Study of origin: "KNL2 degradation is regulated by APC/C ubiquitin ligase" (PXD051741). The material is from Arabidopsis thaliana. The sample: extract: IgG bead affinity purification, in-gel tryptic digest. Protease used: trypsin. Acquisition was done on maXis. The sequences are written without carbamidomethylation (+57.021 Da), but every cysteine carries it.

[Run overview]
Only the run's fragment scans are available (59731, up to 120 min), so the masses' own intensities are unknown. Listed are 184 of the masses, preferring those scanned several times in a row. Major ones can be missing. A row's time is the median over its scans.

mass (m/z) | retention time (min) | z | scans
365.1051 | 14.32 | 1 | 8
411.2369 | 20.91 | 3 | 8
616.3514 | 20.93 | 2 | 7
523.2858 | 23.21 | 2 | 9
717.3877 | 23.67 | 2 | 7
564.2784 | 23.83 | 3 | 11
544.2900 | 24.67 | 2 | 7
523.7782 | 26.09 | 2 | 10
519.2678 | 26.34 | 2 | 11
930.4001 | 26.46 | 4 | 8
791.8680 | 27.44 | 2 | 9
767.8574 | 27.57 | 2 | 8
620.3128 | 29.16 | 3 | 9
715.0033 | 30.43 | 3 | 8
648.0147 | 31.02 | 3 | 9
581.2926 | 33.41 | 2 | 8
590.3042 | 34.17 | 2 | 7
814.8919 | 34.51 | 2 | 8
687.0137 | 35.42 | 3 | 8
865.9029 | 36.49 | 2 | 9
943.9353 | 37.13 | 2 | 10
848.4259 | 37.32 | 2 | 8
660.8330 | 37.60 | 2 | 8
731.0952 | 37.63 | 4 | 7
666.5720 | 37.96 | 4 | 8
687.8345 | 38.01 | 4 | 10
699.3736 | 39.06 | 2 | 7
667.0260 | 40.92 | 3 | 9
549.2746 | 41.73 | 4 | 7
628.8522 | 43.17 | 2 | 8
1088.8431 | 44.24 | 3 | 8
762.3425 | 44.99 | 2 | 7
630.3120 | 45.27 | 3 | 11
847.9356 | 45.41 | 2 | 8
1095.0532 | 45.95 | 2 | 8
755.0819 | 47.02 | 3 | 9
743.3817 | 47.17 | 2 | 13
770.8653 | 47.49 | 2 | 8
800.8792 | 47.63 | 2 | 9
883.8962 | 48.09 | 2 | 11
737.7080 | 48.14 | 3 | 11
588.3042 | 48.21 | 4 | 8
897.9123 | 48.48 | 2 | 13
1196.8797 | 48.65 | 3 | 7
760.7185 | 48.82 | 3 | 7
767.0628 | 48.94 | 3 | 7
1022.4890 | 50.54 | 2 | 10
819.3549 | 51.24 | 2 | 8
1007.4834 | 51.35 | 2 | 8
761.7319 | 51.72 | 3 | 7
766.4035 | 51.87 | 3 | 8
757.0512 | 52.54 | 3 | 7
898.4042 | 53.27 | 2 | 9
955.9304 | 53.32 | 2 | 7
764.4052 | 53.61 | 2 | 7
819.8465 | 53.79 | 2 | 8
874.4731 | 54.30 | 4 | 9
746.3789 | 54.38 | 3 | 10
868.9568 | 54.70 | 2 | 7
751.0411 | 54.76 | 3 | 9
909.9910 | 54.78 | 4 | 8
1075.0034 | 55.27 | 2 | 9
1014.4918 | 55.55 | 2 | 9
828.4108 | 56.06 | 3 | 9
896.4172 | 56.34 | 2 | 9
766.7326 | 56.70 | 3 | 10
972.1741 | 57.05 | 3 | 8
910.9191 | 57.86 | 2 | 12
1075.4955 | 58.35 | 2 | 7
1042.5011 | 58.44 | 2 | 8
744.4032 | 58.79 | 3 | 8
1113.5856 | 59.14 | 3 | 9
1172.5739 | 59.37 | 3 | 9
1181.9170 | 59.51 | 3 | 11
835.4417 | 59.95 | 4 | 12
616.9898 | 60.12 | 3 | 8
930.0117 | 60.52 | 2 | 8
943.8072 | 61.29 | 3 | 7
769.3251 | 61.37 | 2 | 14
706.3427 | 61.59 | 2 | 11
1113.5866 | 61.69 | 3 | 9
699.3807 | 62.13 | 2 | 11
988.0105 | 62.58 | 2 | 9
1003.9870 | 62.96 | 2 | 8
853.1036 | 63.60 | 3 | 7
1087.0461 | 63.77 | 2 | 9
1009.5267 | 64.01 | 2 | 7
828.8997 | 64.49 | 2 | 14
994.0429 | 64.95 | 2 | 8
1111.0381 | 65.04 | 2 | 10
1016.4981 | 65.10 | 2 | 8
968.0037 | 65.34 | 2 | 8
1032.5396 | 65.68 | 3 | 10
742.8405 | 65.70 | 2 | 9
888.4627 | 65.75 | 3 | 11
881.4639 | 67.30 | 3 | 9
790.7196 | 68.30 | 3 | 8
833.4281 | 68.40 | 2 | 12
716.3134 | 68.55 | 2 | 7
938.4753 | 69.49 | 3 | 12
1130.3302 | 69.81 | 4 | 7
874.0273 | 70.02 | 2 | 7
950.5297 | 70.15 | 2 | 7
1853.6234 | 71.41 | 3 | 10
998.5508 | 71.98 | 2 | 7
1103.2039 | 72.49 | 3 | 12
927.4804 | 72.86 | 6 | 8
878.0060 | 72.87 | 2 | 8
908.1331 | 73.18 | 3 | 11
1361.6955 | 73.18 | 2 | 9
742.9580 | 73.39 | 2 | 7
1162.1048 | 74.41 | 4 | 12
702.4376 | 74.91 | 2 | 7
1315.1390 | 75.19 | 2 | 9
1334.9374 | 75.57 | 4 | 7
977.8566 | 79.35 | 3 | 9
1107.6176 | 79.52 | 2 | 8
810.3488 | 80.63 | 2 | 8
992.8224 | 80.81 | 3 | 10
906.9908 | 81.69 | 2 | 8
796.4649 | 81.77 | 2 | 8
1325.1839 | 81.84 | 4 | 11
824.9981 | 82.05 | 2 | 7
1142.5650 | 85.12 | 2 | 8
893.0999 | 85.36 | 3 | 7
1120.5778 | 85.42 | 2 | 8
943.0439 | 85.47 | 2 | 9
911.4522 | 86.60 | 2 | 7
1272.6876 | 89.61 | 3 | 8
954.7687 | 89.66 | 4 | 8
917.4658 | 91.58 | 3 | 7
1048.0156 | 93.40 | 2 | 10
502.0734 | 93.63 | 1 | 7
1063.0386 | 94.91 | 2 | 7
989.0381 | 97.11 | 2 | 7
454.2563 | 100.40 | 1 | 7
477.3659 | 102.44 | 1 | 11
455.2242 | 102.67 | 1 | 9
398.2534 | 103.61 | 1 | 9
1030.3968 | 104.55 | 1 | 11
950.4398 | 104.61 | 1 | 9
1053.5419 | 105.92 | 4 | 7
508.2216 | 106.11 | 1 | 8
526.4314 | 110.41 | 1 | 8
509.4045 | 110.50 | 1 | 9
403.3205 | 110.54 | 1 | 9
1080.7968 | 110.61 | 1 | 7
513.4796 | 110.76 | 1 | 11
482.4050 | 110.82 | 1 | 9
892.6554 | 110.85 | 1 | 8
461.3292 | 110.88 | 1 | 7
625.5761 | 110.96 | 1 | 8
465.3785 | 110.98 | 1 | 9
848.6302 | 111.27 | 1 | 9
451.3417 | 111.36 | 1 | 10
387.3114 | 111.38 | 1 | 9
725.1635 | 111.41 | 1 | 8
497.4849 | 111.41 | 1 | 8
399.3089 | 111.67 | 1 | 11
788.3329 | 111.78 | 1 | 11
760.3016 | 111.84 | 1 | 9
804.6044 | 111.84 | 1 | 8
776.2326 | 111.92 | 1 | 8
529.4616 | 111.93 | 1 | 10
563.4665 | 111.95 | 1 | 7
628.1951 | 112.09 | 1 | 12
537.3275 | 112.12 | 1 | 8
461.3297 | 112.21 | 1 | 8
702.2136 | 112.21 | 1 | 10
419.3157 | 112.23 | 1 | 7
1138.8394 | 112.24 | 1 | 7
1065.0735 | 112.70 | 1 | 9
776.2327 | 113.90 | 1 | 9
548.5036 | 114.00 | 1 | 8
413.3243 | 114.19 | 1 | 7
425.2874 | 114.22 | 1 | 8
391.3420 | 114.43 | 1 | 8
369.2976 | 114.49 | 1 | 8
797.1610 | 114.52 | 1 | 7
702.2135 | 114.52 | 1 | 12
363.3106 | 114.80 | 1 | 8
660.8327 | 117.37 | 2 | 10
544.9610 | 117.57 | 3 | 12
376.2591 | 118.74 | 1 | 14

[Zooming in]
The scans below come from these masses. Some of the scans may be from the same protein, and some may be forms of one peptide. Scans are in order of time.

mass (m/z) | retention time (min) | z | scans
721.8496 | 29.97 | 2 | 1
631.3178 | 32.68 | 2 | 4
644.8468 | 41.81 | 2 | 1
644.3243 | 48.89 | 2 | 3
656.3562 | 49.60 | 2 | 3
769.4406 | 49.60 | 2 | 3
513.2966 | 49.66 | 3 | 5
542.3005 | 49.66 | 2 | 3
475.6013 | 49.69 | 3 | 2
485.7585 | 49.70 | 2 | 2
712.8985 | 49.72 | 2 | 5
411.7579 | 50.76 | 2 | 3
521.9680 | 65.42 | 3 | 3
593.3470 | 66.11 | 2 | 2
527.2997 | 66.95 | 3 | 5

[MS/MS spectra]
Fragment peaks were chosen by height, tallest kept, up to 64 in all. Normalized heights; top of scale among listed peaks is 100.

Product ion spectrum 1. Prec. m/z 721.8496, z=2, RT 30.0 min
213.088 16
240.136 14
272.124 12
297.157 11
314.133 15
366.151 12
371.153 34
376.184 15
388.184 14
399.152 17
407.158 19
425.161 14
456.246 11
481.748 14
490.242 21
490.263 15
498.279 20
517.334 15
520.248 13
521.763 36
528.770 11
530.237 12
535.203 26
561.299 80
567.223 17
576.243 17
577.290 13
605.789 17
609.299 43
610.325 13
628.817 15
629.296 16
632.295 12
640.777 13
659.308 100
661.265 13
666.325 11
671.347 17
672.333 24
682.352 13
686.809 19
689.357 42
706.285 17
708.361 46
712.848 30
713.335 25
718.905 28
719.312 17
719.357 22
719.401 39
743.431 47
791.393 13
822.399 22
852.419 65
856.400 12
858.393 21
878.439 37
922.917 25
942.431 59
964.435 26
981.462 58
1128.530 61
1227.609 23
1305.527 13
Best candidate: GEKFEYQAEVSR
Assignment confidence: almost certain
Other possibilities: -
What each peak is:
490.263 y4
561.299 y5
689.357 y6
852.419 y7
981.462 y8
1128.530 y9
628.817 y10++
671.347 y6-H2O
672.333 y6-NH3
964.435 y8-NH3
297.157 b3-H2O
712.848 parent-H2O++
713.335 parent-NH3++

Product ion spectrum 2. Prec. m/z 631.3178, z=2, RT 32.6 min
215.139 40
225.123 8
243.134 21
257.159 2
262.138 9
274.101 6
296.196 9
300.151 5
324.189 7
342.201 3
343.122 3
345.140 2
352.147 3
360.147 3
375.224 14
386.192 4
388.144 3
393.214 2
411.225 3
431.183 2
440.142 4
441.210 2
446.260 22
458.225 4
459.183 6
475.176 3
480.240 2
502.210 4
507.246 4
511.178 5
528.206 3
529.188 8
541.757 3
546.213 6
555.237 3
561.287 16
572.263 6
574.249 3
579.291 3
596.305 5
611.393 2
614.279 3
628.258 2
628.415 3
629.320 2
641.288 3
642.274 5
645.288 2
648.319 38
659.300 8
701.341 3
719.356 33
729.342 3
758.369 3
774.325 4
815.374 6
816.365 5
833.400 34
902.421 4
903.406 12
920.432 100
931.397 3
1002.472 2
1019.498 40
Best candidate: ELVSNASDALDK
Assignment confidence: almost certain
Other possibilities: -
What each peak is:
262.138 y2
375.224 y3
446.260 y4
561.287 y5
648.319 y6
719.356 y7
833.400 y8
920.432 y9
1019.498 y10
243.134 b2
342.201 b3
701.341 b7
816.365 b8
902.421 y9-H2O
903.406 y9-NH3
1002.472 y10-NH3
225.123 b2-H2O
324.189 b3-H2O
411.225 b4-H2O
596.305 b6-H2O
215.139 a2
274.101 ASD internal
345.140 ASDA internal
388.144 NASD internal

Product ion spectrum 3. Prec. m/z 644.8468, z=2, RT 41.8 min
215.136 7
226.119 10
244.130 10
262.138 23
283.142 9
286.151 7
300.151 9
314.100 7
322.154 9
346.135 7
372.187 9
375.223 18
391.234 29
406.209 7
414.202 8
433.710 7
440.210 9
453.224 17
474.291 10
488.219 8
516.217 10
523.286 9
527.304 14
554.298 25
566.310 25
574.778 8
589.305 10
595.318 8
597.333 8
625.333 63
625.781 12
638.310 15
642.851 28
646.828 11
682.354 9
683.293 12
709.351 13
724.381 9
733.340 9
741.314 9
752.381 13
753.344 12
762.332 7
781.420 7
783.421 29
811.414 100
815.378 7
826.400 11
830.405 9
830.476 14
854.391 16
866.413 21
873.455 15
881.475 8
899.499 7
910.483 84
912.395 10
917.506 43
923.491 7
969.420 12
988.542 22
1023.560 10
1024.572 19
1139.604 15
Best candidate: VSNASDALDKLR
Assignment confidence: highly likely
Other possibilities: -
What each peak is:
830.476 y7
917.506 y8
988.542 y9
595.318 y11++
372.187 b4
899.499 y8-H2O
283.142 b3-H2O

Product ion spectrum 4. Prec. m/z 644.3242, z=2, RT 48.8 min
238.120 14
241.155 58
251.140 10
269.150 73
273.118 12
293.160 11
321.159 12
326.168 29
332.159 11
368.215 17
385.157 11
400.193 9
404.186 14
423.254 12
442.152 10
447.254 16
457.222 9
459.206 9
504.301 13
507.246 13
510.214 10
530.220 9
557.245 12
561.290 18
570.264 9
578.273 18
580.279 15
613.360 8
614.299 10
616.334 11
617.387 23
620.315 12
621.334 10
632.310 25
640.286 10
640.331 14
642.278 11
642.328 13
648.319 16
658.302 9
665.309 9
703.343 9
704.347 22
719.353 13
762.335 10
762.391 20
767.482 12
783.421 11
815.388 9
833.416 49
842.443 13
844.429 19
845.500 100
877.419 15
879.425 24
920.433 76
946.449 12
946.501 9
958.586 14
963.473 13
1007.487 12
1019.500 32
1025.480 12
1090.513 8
Relative to scan 2, this peptide measures about 26.01 Da heavier. The peaks in common include scan 2's y5, y6, y7, y9 and y10. Shifted by that mass: scan 2's b2 to 269.150, b3 to 368.215.
Best candidate: (+26.02)-ELVSNASDALDK
Assignment confidence: highly likely
Other possibilities: -
What each peak is:
561.290 y5
648.319 y6
719.353 y7
920.433 y9
1019.500 y10
269.150 b2
368.215 b3
640.331 b6
815.388 y8-H2O
251.140 b2-H2O
241.155 a2
273.118 SNA internal

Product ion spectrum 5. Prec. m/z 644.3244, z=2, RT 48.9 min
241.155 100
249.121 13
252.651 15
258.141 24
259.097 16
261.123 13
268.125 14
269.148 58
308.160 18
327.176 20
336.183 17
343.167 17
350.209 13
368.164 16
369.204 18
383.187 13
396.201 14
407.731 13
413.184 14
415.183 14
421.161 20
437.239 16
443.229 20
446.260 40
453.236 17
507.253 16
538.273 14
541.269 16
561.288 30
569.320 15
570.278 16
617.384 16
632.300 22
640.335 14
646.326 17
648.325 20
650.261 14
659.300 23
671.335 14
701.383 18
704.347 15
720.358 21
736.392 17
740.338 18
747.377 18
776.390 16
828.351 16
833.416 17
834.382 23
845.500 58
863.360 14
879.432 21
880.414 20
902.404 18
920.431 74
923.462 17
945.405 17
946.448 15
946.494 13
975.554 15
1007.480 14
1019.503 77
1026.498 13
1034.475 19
The same precursor as scan 4 and at about the same time. The peaks in common include that scan's b2, b6, y5, y6, y9 and y10.
Best candidate: (+26.02)-ELVSNASDALDK
Assignment confidence: highly likely
Other possibilities: -
What each peak is:
446.260 y4
561.288 y5
648.325 y6
833.416 y8
920.431 y9
1019.503 y10
269.148 b2
640.335 b6
1026.498 b10
902.404 y9-H2O
350.209 b3-H2O
437.239 b4-H2O
241.155 a2
415.183 DALD internal

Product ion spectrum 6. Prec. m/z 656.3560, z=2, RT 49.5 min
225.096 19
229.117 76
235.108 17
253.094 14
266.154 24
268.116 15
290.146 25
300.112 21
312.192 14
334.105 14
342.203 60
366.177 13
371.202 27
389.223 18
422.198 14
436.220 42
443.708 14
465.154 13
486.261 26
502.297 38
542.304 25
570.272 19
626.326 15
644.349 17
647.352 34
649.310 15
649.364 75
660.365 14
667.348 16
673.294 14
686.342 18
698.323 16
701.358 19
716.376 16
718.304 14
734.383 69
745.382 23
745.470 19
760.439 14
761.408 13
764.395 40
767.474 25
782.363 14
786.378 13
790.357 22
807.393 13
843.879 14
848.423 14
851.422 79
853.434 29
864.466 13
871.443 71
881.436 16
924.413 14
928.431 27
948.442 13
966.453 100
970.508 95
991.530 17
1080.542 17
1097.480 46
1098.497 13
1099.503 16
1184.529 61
Best candidate: DLIVHSLYSHK
Assignment confidence: almost certain
Other possibilities: -
What each peak is:
371.202 y3
647.352 y5
734.383 y6
871.443 y7
436.220 y7++
970.508 y8
542.304 y9++
229.117 b2
342.203 b3
716.376 y6-H2O
853.434 y7-H2O
760.439 b7-H2O

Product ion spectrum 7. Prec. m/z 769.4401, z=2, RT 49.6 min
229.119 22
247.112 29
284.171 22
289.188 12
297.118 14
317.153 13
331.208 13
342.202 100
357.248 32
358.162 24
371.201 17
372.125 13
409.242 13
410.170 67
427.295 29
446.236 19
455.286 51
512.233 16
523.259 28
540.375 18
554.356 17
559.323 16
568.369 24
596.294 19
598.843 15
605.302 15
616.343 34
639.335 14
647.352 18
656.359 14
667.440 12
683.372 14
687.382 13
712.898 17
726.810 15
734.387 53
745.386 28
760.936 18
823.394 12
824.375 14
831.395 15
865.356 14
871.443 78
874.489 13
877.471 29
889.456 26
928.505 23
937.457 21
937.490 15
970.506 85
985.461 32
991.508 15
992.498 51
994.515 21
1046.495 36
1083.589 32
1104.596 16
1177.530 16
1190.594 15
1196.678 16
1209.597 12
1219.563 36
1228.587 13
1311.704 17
Against scan 6, the neutral mass is about 226.17 Da heavier. The peaks in common include scan 6's y3, y5, y6, y7 and y8. Shifted by that mass: scan 6's b2 to 455.286 (b4 here), b3 to 568.369 (b5 here).
Best candidate: LLDLIVHSLYSHK
Assignment confidence: almost certain
Other possibilities: -
What each peak is:
284.171 y2
371.201 y3
647.352 y5
734.387 y6
871.443 y7
970.506 y8
1083.589 y9
1196.678 y10
598.843 y10++
1311.704 y11
656.359 y11++
712.898 y12++
342.202 b3
455.286 b4
568.369 b5
667.440 b6
687.382 b12-H2O++
540.375 a5

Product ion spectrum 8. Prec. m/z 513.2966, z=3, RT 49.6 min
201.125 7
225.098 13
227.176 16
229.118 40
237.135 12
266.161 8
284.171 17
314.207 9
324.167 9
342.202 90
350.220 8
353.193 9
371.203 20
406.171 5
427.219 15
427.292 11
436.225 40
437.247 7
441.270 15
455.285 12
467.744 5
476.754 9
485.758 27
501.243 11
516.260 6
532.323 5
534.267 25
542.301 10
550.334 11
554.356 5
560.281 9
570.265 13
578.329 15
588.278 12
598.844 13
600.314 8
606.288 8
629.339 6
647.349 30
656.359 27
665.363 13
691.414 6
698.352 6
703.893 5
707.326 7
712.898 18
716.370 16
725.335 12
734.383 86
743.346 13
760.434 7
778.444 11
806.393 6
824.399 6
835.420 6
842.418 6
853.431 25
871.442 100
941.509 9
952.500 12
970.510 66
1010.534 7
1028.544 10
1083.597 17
The same neutral mass as scan 7, in a different charge state and at about the same time. Recurring here: that scan's y5, y6, y7, y8, y9, y10++, y11++ and y12++.
Best candidate: LLDLIVHSLYSHK
Assignment confidence: almost certain
Other possibilities: -
What each peak is:
284.171 y2
371.203 y3
534.267 y4
647.349 y5
734.383 y6
871.442 y7
436.225 y7++
970.510 y8
485.758 y8++
1083.597 y9
542.301 y9++
598.844 y10++
656.359 y11++
712.898 y12++
227.176 b2
342.202 b3
455.285 b4
266.161 y2-H2O
353.193 y3-H2O
516.260 y4-H2O
629.339 y5-H2O
716.370 y6-H2O
853.431 y7-H2O
427.219 y7-H2O++
952.500 y8-H2O
476.754 y8-H2O++
703.893 y12-H2O++
314.207 a3
427.292 a4
201.125 SL internal
225.098 HS internal
229.118 LD internal
237.135 VH internal
324.167 VHS internal
350.220 IVH internal
437.247 IVHS internal
441.270 DLIV internal
501.243 HSLY internal

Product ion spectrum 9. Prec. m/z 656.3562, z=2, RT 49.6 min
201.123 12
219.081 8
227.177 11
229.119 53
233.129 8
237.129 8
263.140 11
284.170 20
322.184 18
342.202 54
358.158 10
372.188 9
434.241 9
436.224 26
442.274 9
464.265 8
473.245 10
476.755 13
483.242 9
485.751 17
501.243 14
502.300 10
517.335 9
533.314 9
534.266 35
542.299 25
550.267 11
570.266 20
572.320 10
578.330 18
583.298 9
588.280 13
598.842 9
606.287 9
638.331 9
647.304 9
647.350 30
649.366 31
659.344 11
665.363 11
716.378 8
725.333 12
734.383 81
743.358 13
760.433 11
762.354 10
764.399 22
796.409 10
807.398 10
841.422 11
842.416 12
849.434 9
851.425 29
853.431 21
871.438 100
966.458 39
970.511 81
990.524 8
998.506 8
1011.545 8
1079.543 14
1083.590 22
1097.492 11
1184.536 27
The same precursor as scan 6 and at about the same time. Recurring here: that scan's b2, b3, y5, y6, y7, y7++, y8 and y9++.
Best candidate: DLIVHSLYSHK
Assignment confidence: almost certain
Other possibilities: -
What each peak is:
284.170 y2
534.266 y4
647.350 y5
734.383 y6
871.438 y7
436.224 y7++
970.511 y8
485.751 y8++
1083.590 y9
542.299 y9++
598.842 y10++
229.119 b2
342.202 b3
578.330 b5
665.363 b6
583.298 b10++
716.378 y6-H2O
853.431 y7-H2O
476.755 y8-H2O++
760.433 b7-H2O
201.123 a2
227.177 LI internal
501.243 HSLY internal

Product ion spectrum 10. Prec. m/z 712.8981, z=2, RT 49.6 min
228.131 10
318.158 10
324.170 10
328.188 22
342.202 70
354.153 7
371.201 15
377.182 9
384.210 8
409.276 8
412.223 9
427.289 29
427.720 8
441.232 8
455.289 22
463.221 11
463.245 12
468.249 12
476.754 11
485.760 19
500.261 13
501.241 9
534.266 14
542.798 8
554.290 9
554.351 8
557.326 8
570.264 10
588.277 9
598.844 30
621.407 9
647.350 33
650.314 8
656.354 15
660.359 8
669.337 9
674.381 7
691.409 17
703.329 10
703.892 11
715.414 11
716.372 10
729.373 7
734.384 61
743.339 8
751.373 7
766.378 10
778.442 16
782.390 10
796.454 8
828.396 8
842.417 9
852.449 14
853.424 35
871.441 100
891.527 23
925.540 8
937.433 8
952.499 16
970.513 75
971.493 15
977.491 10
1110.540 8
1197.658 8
Against scan 9, this peptide measures about 113.08 Da heavier. Recurring here: scan 9's y4, y5, y6, y7, y8, y8++ and y10++. Moved by the same mass: that scan's b2 to 342.202 (b3 here), b3 to 455.289 (b4 here), b5 to 691.409 (b6 here), b6 to 778.442 (b7 here).
Best candidate: LDLIVHSLYSHK
Assignment confidence: almost certain
Other possibilities: -
What each peak is:
371.201 y3
534.266 y4
647.350 y5
734.384 y6
871.441 y7
970.513 y8
485.760 y8++
598.844 y10++
656.354 y11++
342.202 b3
455.289 b4
554.351 b5
691.409 b6
778.442 b7
891.527 b8
716.372 y6-H2O
853.424 y7-H2O
952.499 y8-H2O
476.754 y8-H2O++
427.289 a4
703.892 parent-H2O++

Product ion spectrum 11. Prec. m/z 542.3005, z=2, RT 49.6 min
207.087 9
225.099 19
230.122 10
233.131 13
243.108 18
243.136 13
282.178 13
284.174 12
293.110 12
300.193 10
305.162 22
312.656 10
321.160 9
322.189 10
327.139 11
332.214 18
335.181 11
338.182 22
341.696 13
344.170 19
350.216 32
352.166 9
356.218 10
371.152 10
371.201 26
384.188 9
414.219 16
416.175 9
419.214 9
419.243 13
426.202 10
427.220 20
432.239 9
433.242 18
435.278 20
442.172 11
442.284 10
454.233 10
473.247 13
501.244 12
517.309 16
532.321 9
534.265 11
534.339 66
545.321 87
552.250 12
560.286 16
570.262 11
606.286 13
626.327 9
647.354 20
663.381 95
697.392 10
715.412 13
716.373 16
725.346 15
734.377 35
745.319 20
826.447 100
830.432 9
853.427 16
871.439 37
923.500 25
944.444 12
Compared with scan 6, the neutral mass is about 228.11 Da lighter. The peaks in common include scan 6's y3, y5, y6 and y7.
Best candidate: IVHSLYSHK
Assignment confidence: almost certain
Other possibilities: -
What each peak is:
284.174 y2
371.201 y3
534.265 y4
647.354 y5
734.377 y6
871.439 y7
350.216 b3
716.373 y6-H2O
853.427 y7-H2O
427.220 y7-H2O++
332.214 b3-H2O
419.243 b4-H2O
532.321 b5-H2O
338.182 HSL internal
501.244 HSLY internal

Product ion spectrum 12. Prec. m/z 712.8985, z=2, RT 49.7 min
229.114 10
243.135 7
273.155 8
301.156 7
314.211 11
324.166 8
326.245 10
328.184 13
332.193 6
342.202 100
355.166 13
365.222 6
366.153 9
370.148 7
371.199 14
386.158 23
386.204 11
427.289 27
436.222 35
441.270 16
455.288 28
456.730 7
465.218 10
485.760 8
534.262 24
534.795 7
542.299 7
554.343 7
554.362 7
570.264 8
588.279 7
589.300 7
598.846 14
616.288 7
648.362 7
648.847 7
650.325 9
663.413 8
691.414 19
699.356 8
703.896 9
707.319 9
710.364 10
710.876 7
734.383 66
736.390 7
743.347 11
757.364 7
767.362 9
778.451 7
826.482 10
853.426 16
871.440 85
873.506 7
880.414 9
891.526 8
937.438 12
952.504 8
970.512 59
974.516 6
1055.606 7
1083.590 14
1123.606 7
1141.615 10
Same precursor as scan 10 and at about the same time. The peaks in common include scan 10's b8, y3, y4, y6, y7, y8, y8++ and y10++.
Best candidate: LDLIVHSLYSHK
Assignment confidence: almost certain
Other possibilities: -
What each peak is:
371.199 y3
534.262 y4
734.383 y6
871.440 y7
436.222 y7++
970.512 y8
485.760 y8++
1083.590 y9
542.299 y9++
598.846 y10++
229.114 b2
342.202 b3
455.288 b4
554.362 b5
691.414 b6
778.451 b7
891.526 b8
1141.615 b10
853.426 y7-H2O
952.504 y8-H2O
873.506 b8-H2O
1123.606 b10-H2O
314.211 a3
427.289 a4
703.896 parent-H2O++
324.166 VHS internal
326.245 LIV internal
441.270 DLIV internal

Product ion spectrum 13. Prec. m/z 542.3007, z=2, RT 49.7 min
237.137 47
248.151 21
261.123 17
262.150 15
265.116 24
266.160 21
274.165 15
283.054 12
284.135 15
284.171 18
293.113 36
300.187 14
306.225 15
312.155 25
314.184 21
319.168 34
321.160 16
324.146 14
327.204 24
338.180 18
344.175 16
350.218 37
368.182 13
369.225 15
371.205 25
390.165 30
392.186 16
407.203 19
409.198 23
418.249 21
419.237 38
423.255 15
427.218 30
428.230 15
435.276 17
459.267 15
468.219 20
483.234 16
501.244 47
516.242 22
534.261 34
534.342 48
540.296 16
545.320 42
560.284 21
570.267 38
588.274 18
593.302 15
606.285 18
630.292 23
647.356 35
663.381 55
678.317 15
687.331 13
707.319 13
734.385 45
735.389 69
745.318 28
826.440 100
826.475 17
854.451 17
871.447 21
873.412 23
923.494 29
The same precursor as scan 11 and at about the same time. Recurring here: scan 11's b3, y2, y3, y4, y5, y6 and y7.
Best candidate: IVHSLYSHK
Assignment confidence: almost certain
Other possibilities: -
What each peak is:
284.171 y2
371.205 y3
534.261 y4
647.356 y5
734.385 y6
871.447 y7
350.218 b3
266.160 y2-H2O
427.218 y7-H2O++
419.237 b4-H2O

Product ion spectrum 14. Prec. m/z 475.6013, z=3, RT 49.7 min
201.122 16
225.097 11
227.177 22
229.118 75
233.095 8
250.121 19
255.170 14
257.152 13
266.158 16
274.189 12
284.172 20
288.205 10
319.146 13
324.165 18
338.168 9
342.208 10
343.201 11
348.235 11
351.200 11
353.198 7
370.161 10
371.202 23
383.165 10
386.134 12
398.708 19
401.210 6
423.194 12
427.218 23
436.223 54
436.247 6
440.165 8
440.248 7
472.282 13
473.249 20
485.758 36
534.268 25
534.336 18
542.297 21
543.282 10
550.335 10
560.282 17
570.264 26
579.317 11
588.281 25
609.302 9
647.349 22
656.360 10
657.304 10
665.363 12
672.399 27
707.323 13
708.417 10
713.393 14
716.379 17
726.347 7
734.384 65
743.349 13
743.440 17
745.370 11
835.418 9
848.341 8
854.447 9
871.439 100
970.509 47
The same neutral mass as scan 12, at another charge and at about the same time. Recurring here: scan 12's y3, y4, y6, y7, y7++, y8, y8++ and y9++.
Best candidate: LDLIVHSLYSHK
Assignment confidence: almost certain
Other possibilities: -
What each peak is:
284.172 y2
371.202 y3
534.268 y4
647.349 y5
734.384 y6
871.439 y7
436.223 y7++
970.509 y8
485.758 y8++
542.297 y9++
656.360 y11++
229.118 b2
342.208 b3
353.198 y3-H2O
716.379 y6-H2O
427.218 y7-H2O++
201.122 a2
225.097 HS internal
227.177 LI internal
324.165 VHS internal

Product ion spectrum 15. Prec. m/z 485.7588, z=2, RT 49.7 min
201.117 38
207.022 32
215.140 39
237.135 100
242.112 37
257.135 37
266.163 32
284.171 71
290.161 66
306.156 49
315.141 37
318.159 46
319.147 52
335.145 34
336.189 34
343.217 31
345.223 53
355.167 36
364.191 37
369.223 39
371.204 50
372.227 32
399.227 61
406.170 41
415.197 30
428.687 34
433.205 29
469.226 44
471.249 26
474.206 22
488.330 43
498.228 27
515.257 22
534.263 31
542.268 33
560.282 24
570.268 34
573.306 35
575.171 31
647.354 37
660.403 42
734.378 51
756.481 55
Compared with scan 11, the neutral mass is about 113.08 Da lighter. Shared peaks include scan 11's y2, y3, y4, y5 and y6. Shifted by that mass: that scan's b3 to 237.135 (b2 here).
Best candidate: VHSLYSHK
Assignment confidence: almost certain
Other possibilities: -
What each peak is:
284.171 y2
371.204 y3
534.263 y4
647.354 y5
734.378 y6
237.135 b2
266.163 y2-H2O
306.156 b3-H2O

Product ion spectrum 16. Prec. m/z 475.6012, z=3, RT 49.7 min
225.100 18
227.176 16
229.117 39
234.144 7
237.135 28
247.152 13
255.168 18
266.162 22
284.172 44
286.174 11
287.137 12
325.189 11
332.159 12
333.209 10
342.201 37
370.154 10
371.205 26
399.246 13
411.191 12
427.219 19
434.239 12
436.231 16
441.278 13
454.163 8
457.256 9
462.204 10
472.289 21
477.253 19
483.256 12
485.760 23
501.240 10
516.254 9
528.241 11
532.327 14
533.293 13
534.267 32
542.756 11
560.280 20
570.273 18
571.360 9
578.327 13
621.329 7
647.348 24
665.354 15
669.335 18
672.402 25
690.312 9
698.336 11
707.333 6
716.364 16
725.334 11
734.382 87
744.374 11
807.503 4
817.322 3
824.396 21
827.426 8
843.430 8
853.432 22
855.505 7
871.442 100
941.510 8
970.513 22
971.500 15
Same neutral mass as scan 10, in a different charge state and at about the same time. Shared peaks include that scan's b3, y3, y4, y5, y6, y7, y8 and y8++.
Best candidate: LDLIVHSLYSHK
Assignment confidence: almost certain
Other possibilities: -
What each peak is:
284.172 y2
371.205 y3
534.267 y4
647.348 y5
734.382 y6
871.442 y7
436.231 y7++
970.513 y8
485.760 y8++
229.117 b2
342.201 b3
266.162 y2-H2O
516.254 y4-H2O
716.364 y6-H2O
853.432 y7-H2O
427.219 y7-H2O++
477.253 y8-NH3++
533.293 y9-H2O++
225.100 HS internal
227.176 LI internal
237.135 VH internal

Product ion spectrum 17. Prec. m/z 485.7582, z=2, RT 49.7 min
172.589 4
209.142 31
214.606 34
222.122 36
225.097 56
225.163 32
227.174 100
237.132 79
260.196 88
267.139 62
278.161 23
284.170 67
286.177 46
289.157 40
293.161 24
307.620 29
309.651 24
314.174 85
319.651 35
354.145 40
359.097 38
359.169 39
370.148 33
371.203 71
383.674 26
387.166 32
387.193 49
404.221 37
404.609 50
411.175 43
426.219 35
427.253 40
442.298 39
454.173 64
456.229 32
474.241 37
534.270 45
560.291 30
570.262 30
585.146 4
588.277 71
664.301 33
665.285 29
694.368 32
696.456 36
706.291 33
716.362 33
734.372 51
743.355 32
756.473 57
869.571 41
The same precursor as scan 15 and at about the same time. Shared peaks include that scan's b2, y2, y3, y4 and y6.
Best candidate: VHSLYSHK
Assignment confidence: highly likely
Other possibilities: -
What each peak is:
284.170 y2
371.203 y3
534.270 y4
734.372 y6
237.132 b2
267.139 y2-NH3
716.362 y6-H2O
209.142 a2

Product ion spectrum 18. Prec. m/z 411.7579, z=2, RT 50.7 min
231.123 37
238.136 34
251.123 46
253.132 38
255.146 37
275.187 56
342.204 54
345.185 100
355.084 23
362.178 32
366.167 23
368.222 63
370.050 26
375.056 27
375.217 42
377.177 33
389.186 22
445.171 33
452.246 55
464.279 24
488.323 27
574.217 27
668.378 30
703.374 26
Compared with scan 7, the neutral mass is about 715.36 Da lighter. The peaks in common include scan 7's b3. Moved by the same mass: that scan's y8 to 255.146 (y2 here), y9 to 368.222 (y3 here).
Best candidate: LLDLIVH
Assignment confidence: more likely than not
Other possibilities: -
What each peak is:
255.146 y2
368.222 y3
342.204 b3

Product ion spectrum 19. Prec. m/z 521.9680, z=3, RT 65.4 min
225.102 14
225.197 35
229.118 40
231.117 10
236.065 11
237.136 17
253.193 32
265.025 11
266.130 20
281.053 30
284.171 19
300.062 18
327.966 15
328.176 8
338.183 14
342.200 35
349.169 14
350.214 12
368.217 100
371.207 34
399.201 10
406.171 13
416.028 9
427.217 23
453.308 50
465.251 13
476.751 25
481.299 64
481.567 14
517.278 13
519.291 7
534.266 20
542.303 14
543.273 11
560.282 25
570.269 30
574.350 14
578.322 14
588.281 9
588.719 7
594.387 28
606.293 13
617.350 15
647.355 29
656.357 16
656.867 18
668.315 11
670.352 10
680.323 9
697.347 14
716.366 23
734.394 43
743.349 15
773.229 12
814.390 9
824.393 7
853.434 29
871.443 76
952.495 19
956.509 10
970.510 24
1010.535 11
Against scan 8, the neutral mass is about 26.01 Da heavier. Shared peaks include scan 8's y3, y4, y5, y6, y7, y8, y9++ and y11++. Shifted by that mass: scan 8's b2 to 253.193, b3 to 368.217, b4 to 481.299.
Best candidate: (+26.02)-LLDLIVHSLYSHK
Assignment confidence: highly likely
Other possibilities: -
What each peak is:
284.171 y2
371.207 y3
534.266 y4
647.355 y5
734.394 y6
871.443 y7
970.510 y8
542.303 y9++
656.357 y11++
253.193 b2
368.217 b3
481.299 b4
594.387 b5
716.366 y6-H2O
853.434 y7-H2O
427.217 y7-H2O++
952.495 y8-H2O
476.751 y8-H2O++
225.197 a2
453.308 a4
229.118 LD internal
237.136 VH internal
338.183 HSL internal

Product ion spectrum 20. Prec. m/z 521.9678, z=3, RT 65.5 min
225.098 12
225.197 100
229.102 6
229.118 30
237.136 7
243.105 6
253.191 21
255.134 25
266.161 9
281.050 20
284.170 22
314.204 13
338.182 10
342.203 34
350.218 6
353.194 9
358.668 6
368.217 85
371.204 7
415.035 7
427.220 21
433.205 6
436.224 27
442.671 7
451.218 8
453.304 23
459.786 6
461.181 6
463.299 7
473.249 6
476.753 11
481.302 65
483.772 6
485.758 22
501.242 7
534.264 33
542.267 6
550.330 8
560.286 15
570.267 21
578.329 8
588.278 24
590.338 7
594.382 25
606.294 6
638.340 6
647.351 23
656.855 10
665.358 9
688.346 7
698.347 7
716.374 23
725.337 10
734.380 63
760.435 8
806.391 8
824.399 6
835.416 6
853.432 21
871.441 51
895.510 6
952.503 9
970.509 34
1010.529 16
The same precursor as scan 19 and at about the same time. The peaks in common include that scan's b5, y2, y3, y4, y5, y6, y7 and y8.
Best candidate: (+26.02)-LLDLIVHSLYSHK
Assignment confidence: highly likely
Other possibilities: -
What each peak is:
284.170 y2
371.204 y3
534.264 y4
647.351 y5
734.380 y6
871.441 y7
436.224 y7++
970.509 y8
485.758 y8++
253.191 b2
368.217 b3
481.302 b4
594.382 b5
266.161 y2-H2O
353.194 y3-H2O
716.374 y6-H2O
853.432 y7-H2O
427.220 y7-H2O++
952.503 y8-H2O
476.753 y8-H2O++
225.197 a2
453.304 a4
225.098 HS internal
229.118 LD internal
237.136 VH internal
338.182 HSL internal
342.203 LDL internal
350.218 IVH internal
451.218 SLYS internal
463.299 LIVH internal
501.242 HSLY internal

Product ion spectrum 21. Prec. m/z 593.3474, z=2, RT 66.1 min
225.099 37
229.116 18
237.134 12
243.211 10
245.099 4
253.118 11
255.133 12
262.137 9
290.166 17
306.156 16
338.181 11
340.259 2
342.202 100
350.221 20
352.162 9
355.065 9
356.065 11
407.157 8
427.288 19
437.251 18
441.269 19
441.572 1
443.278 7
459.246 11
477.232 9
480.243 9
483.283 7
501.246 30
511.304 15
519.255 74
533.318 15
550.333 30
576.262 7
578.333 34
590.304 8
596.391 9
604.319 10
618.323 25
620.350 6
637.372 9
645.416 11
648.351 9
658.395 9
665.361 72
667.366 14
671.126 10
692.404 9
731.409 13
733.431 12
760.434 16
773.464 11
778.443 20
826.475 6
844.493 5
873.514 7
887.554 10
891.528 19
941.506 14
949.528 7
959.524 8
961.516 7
Compared with scan 7, this peptide measures about 352.19 Da lighter. The peaks in common include scan 7's b3. Shifted by that mass: that scan's y7 to 519.255 (y4 here), y8 to 618.323 (y5 here), y9 to 731.409 (y6 here), y10 to 844.493 (y7 here), y11 to 959.524 (y8 here).
Best candidate: LLDLIVHSLY
Assignment confidence: almost certain
Other possibilities: -
What each peak is:
519.255 y4
618.323 y5
731.409 y6
844.493 y7
959.524 y8
342.202 b3
891.528 b8
501.246 y4-H2O
826.475 y7-H2O
941.506 y8-H2O
873.514 b8-H2O
338.181 HSL internal
350.221 IVH internal
437.251 IVHS internal
441.269 DLIV internal

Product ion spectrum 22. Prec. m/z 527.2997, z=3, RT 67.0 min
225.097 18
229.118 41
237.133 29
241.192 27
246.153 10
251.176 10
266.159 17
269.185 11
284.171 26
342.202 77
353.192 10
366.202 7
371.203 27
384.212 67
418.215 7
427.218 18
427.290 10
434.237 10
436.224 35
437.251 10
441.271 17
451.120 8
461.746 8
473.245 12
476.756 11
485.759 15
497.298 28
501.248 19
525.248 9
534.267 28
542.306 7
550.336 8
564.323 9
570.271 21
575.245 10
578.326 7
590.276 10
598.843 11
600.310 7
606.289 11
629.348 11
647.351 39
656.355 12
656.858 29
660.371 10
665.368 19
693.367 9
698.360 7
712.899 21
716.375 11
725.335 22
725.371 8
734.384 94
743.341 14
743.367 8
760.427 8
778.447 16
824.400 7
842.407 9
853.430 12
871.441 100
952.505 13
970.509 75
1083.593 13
Against scan 8, this peptide measures about 42.01 Da heavier. Shared peaks include that scan's y7++, y8, y8++, y9, y9++, y10++, y11++ and y12++. Moved by the same mass: scan 8's b2 to 269.185, b3 to 384.212, b4 to 497.298.
Best candidate: (+42.01)-LLDLIVHSLYSHK
Assignment confidence: highly likely
Other possibilities: -
What each peak is:
284.171 y2
371.203 y3
534.267 y4
647.351 y5
734.384 y6
871.441 y7
436.224 y7++
970.509 y8
485.759 y8++
1083.593 y9
542.306 y9++
598.843 y10++
656.355 y11++
712.899 y12++
269.185 b2
384.212 b3
497.298 b4
266.159 y2-H2O
353.192 y3-H2O
716.375 y6-H2O
853.430 y7-H2O
427.218 y7-H2O++
952.505 y8-H2O
476.756 y8-H2O++
251.176 b2-H2O
366.202 b3-H2O
241.192 a2
225.097 HS internal
229.118 LD internal
237.133 VH internal
342.202 LDL internal
437.251 IVHS internal
441.271 DLIV internal
501.248 HSLY internal

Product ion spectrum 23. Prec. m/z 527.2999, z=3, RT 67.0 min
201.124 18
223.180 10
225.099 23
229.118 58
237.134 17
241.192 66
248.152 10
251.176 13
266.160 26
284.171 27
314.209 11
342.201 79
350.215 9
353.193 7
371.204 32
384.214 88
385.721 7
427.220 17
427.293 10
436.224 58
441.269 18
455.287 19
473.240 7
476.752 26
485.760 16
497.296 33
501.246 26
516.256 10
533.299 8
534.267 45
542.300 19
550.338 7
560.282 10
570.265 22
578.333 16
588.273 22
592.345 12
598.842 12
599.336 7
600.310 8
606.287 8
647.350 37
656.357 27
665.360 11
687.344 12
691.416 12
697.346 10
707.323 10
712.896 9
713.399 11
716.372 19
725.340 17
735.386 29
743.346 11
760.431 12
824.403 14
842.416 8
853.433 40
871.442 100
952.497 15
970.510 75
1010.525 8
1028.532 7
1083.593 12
Same precursor as scan 22 and at about the same time. Recurring here: scan 22's y7++, y8, y8++, y9, y9++, y10++, y11++ and y12++.
Best candidate: (+42.01)-LLDLIVHSLYSHK
Assignment confidence: highly likely
Other possibilities: -
What each peak is:
284.171 y2
371.204 y3
534.267 y4
647.350 y5
871.442 y7
436.224 y7++
970.510 y8
485.760 y8++
1083.593 y9
542.300 y9++
598.842 y10++
656.357 y11++
712.896 y12++
384.214 b3
497.296 b4
266.160 y2-H2O
353.193 y3-H2O
516.256 y4-H2O
716.372 y6-H2O
853.433 y7-H2O
427.220 y7-H2O++
952.497 y8-H2O
476.752 y8-H2O++
533.299 y9-H2O++
251.176 b2-H2O
241.192 a2
201.124 SL internal
225.099 HS internal
229.118 LD internal
237.134 VH internal
342.201 LDL internal
441.269 DLIV internal
455.287 LDLI internal
501.246 HSLY internal
713.399 y12++ M+1

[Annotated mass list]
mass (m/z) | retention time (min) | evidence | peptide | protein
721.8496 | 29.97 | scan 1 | GEKFEYQAEVSR | HSP90-5
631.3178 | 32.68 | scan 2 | ELVSNASDALDK | HSP90-5
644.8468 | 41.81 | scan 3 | VSNASDALDKLR | HSP90-5
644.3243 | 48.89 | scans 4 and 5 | (+26.02)-ELVSNASDALDK | HSP90-5
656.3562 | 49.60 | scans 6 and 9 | DLIVHSLYSHK | HSP90-5
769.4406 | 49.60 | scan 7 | LLDLIVHSLYSHK | HSP90-5
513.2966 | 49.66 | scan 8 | LLDLIVHSLYSHK | HSP90-5
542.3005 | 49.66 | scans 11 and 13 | IVHSLYSHK | HSP90-5
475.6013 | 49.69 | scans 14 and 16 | LDLIVHSLYSHK | HSP90-5
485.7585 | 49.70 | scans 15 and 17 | VHSLYSHK | HSP90-5
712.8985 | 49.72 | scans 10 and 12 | LDLIVHSLYSHK | HSP90-5
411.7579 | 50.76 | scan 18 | LLDLIVH (uncertain) | HSP90-5, if the peptide is right
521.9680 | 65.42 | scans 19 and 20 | (+26.02)-LLDLIVHSLYSHK | HSP90-5
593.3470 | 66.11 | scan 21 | LLDLIVHSLY | HSP90-5
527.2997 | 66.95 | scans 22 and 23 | (+42.01)-LLDLIVHSLYSHK | HSP90-5

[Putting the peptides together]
- Scans 1, 2, 3, 4, 5, 6, 7, 8, 9, 10, 11, 12, 13, 14, 15, 16, 17, 19, 20, 21, 22 and 23: 9 peptides of Heat shock protein 90-5, chloroplastic (HSP90-5, Q9SIF2). These scans cover residues 76-100 and 106-119 of its 780 residues. Scan 18 may belong here too.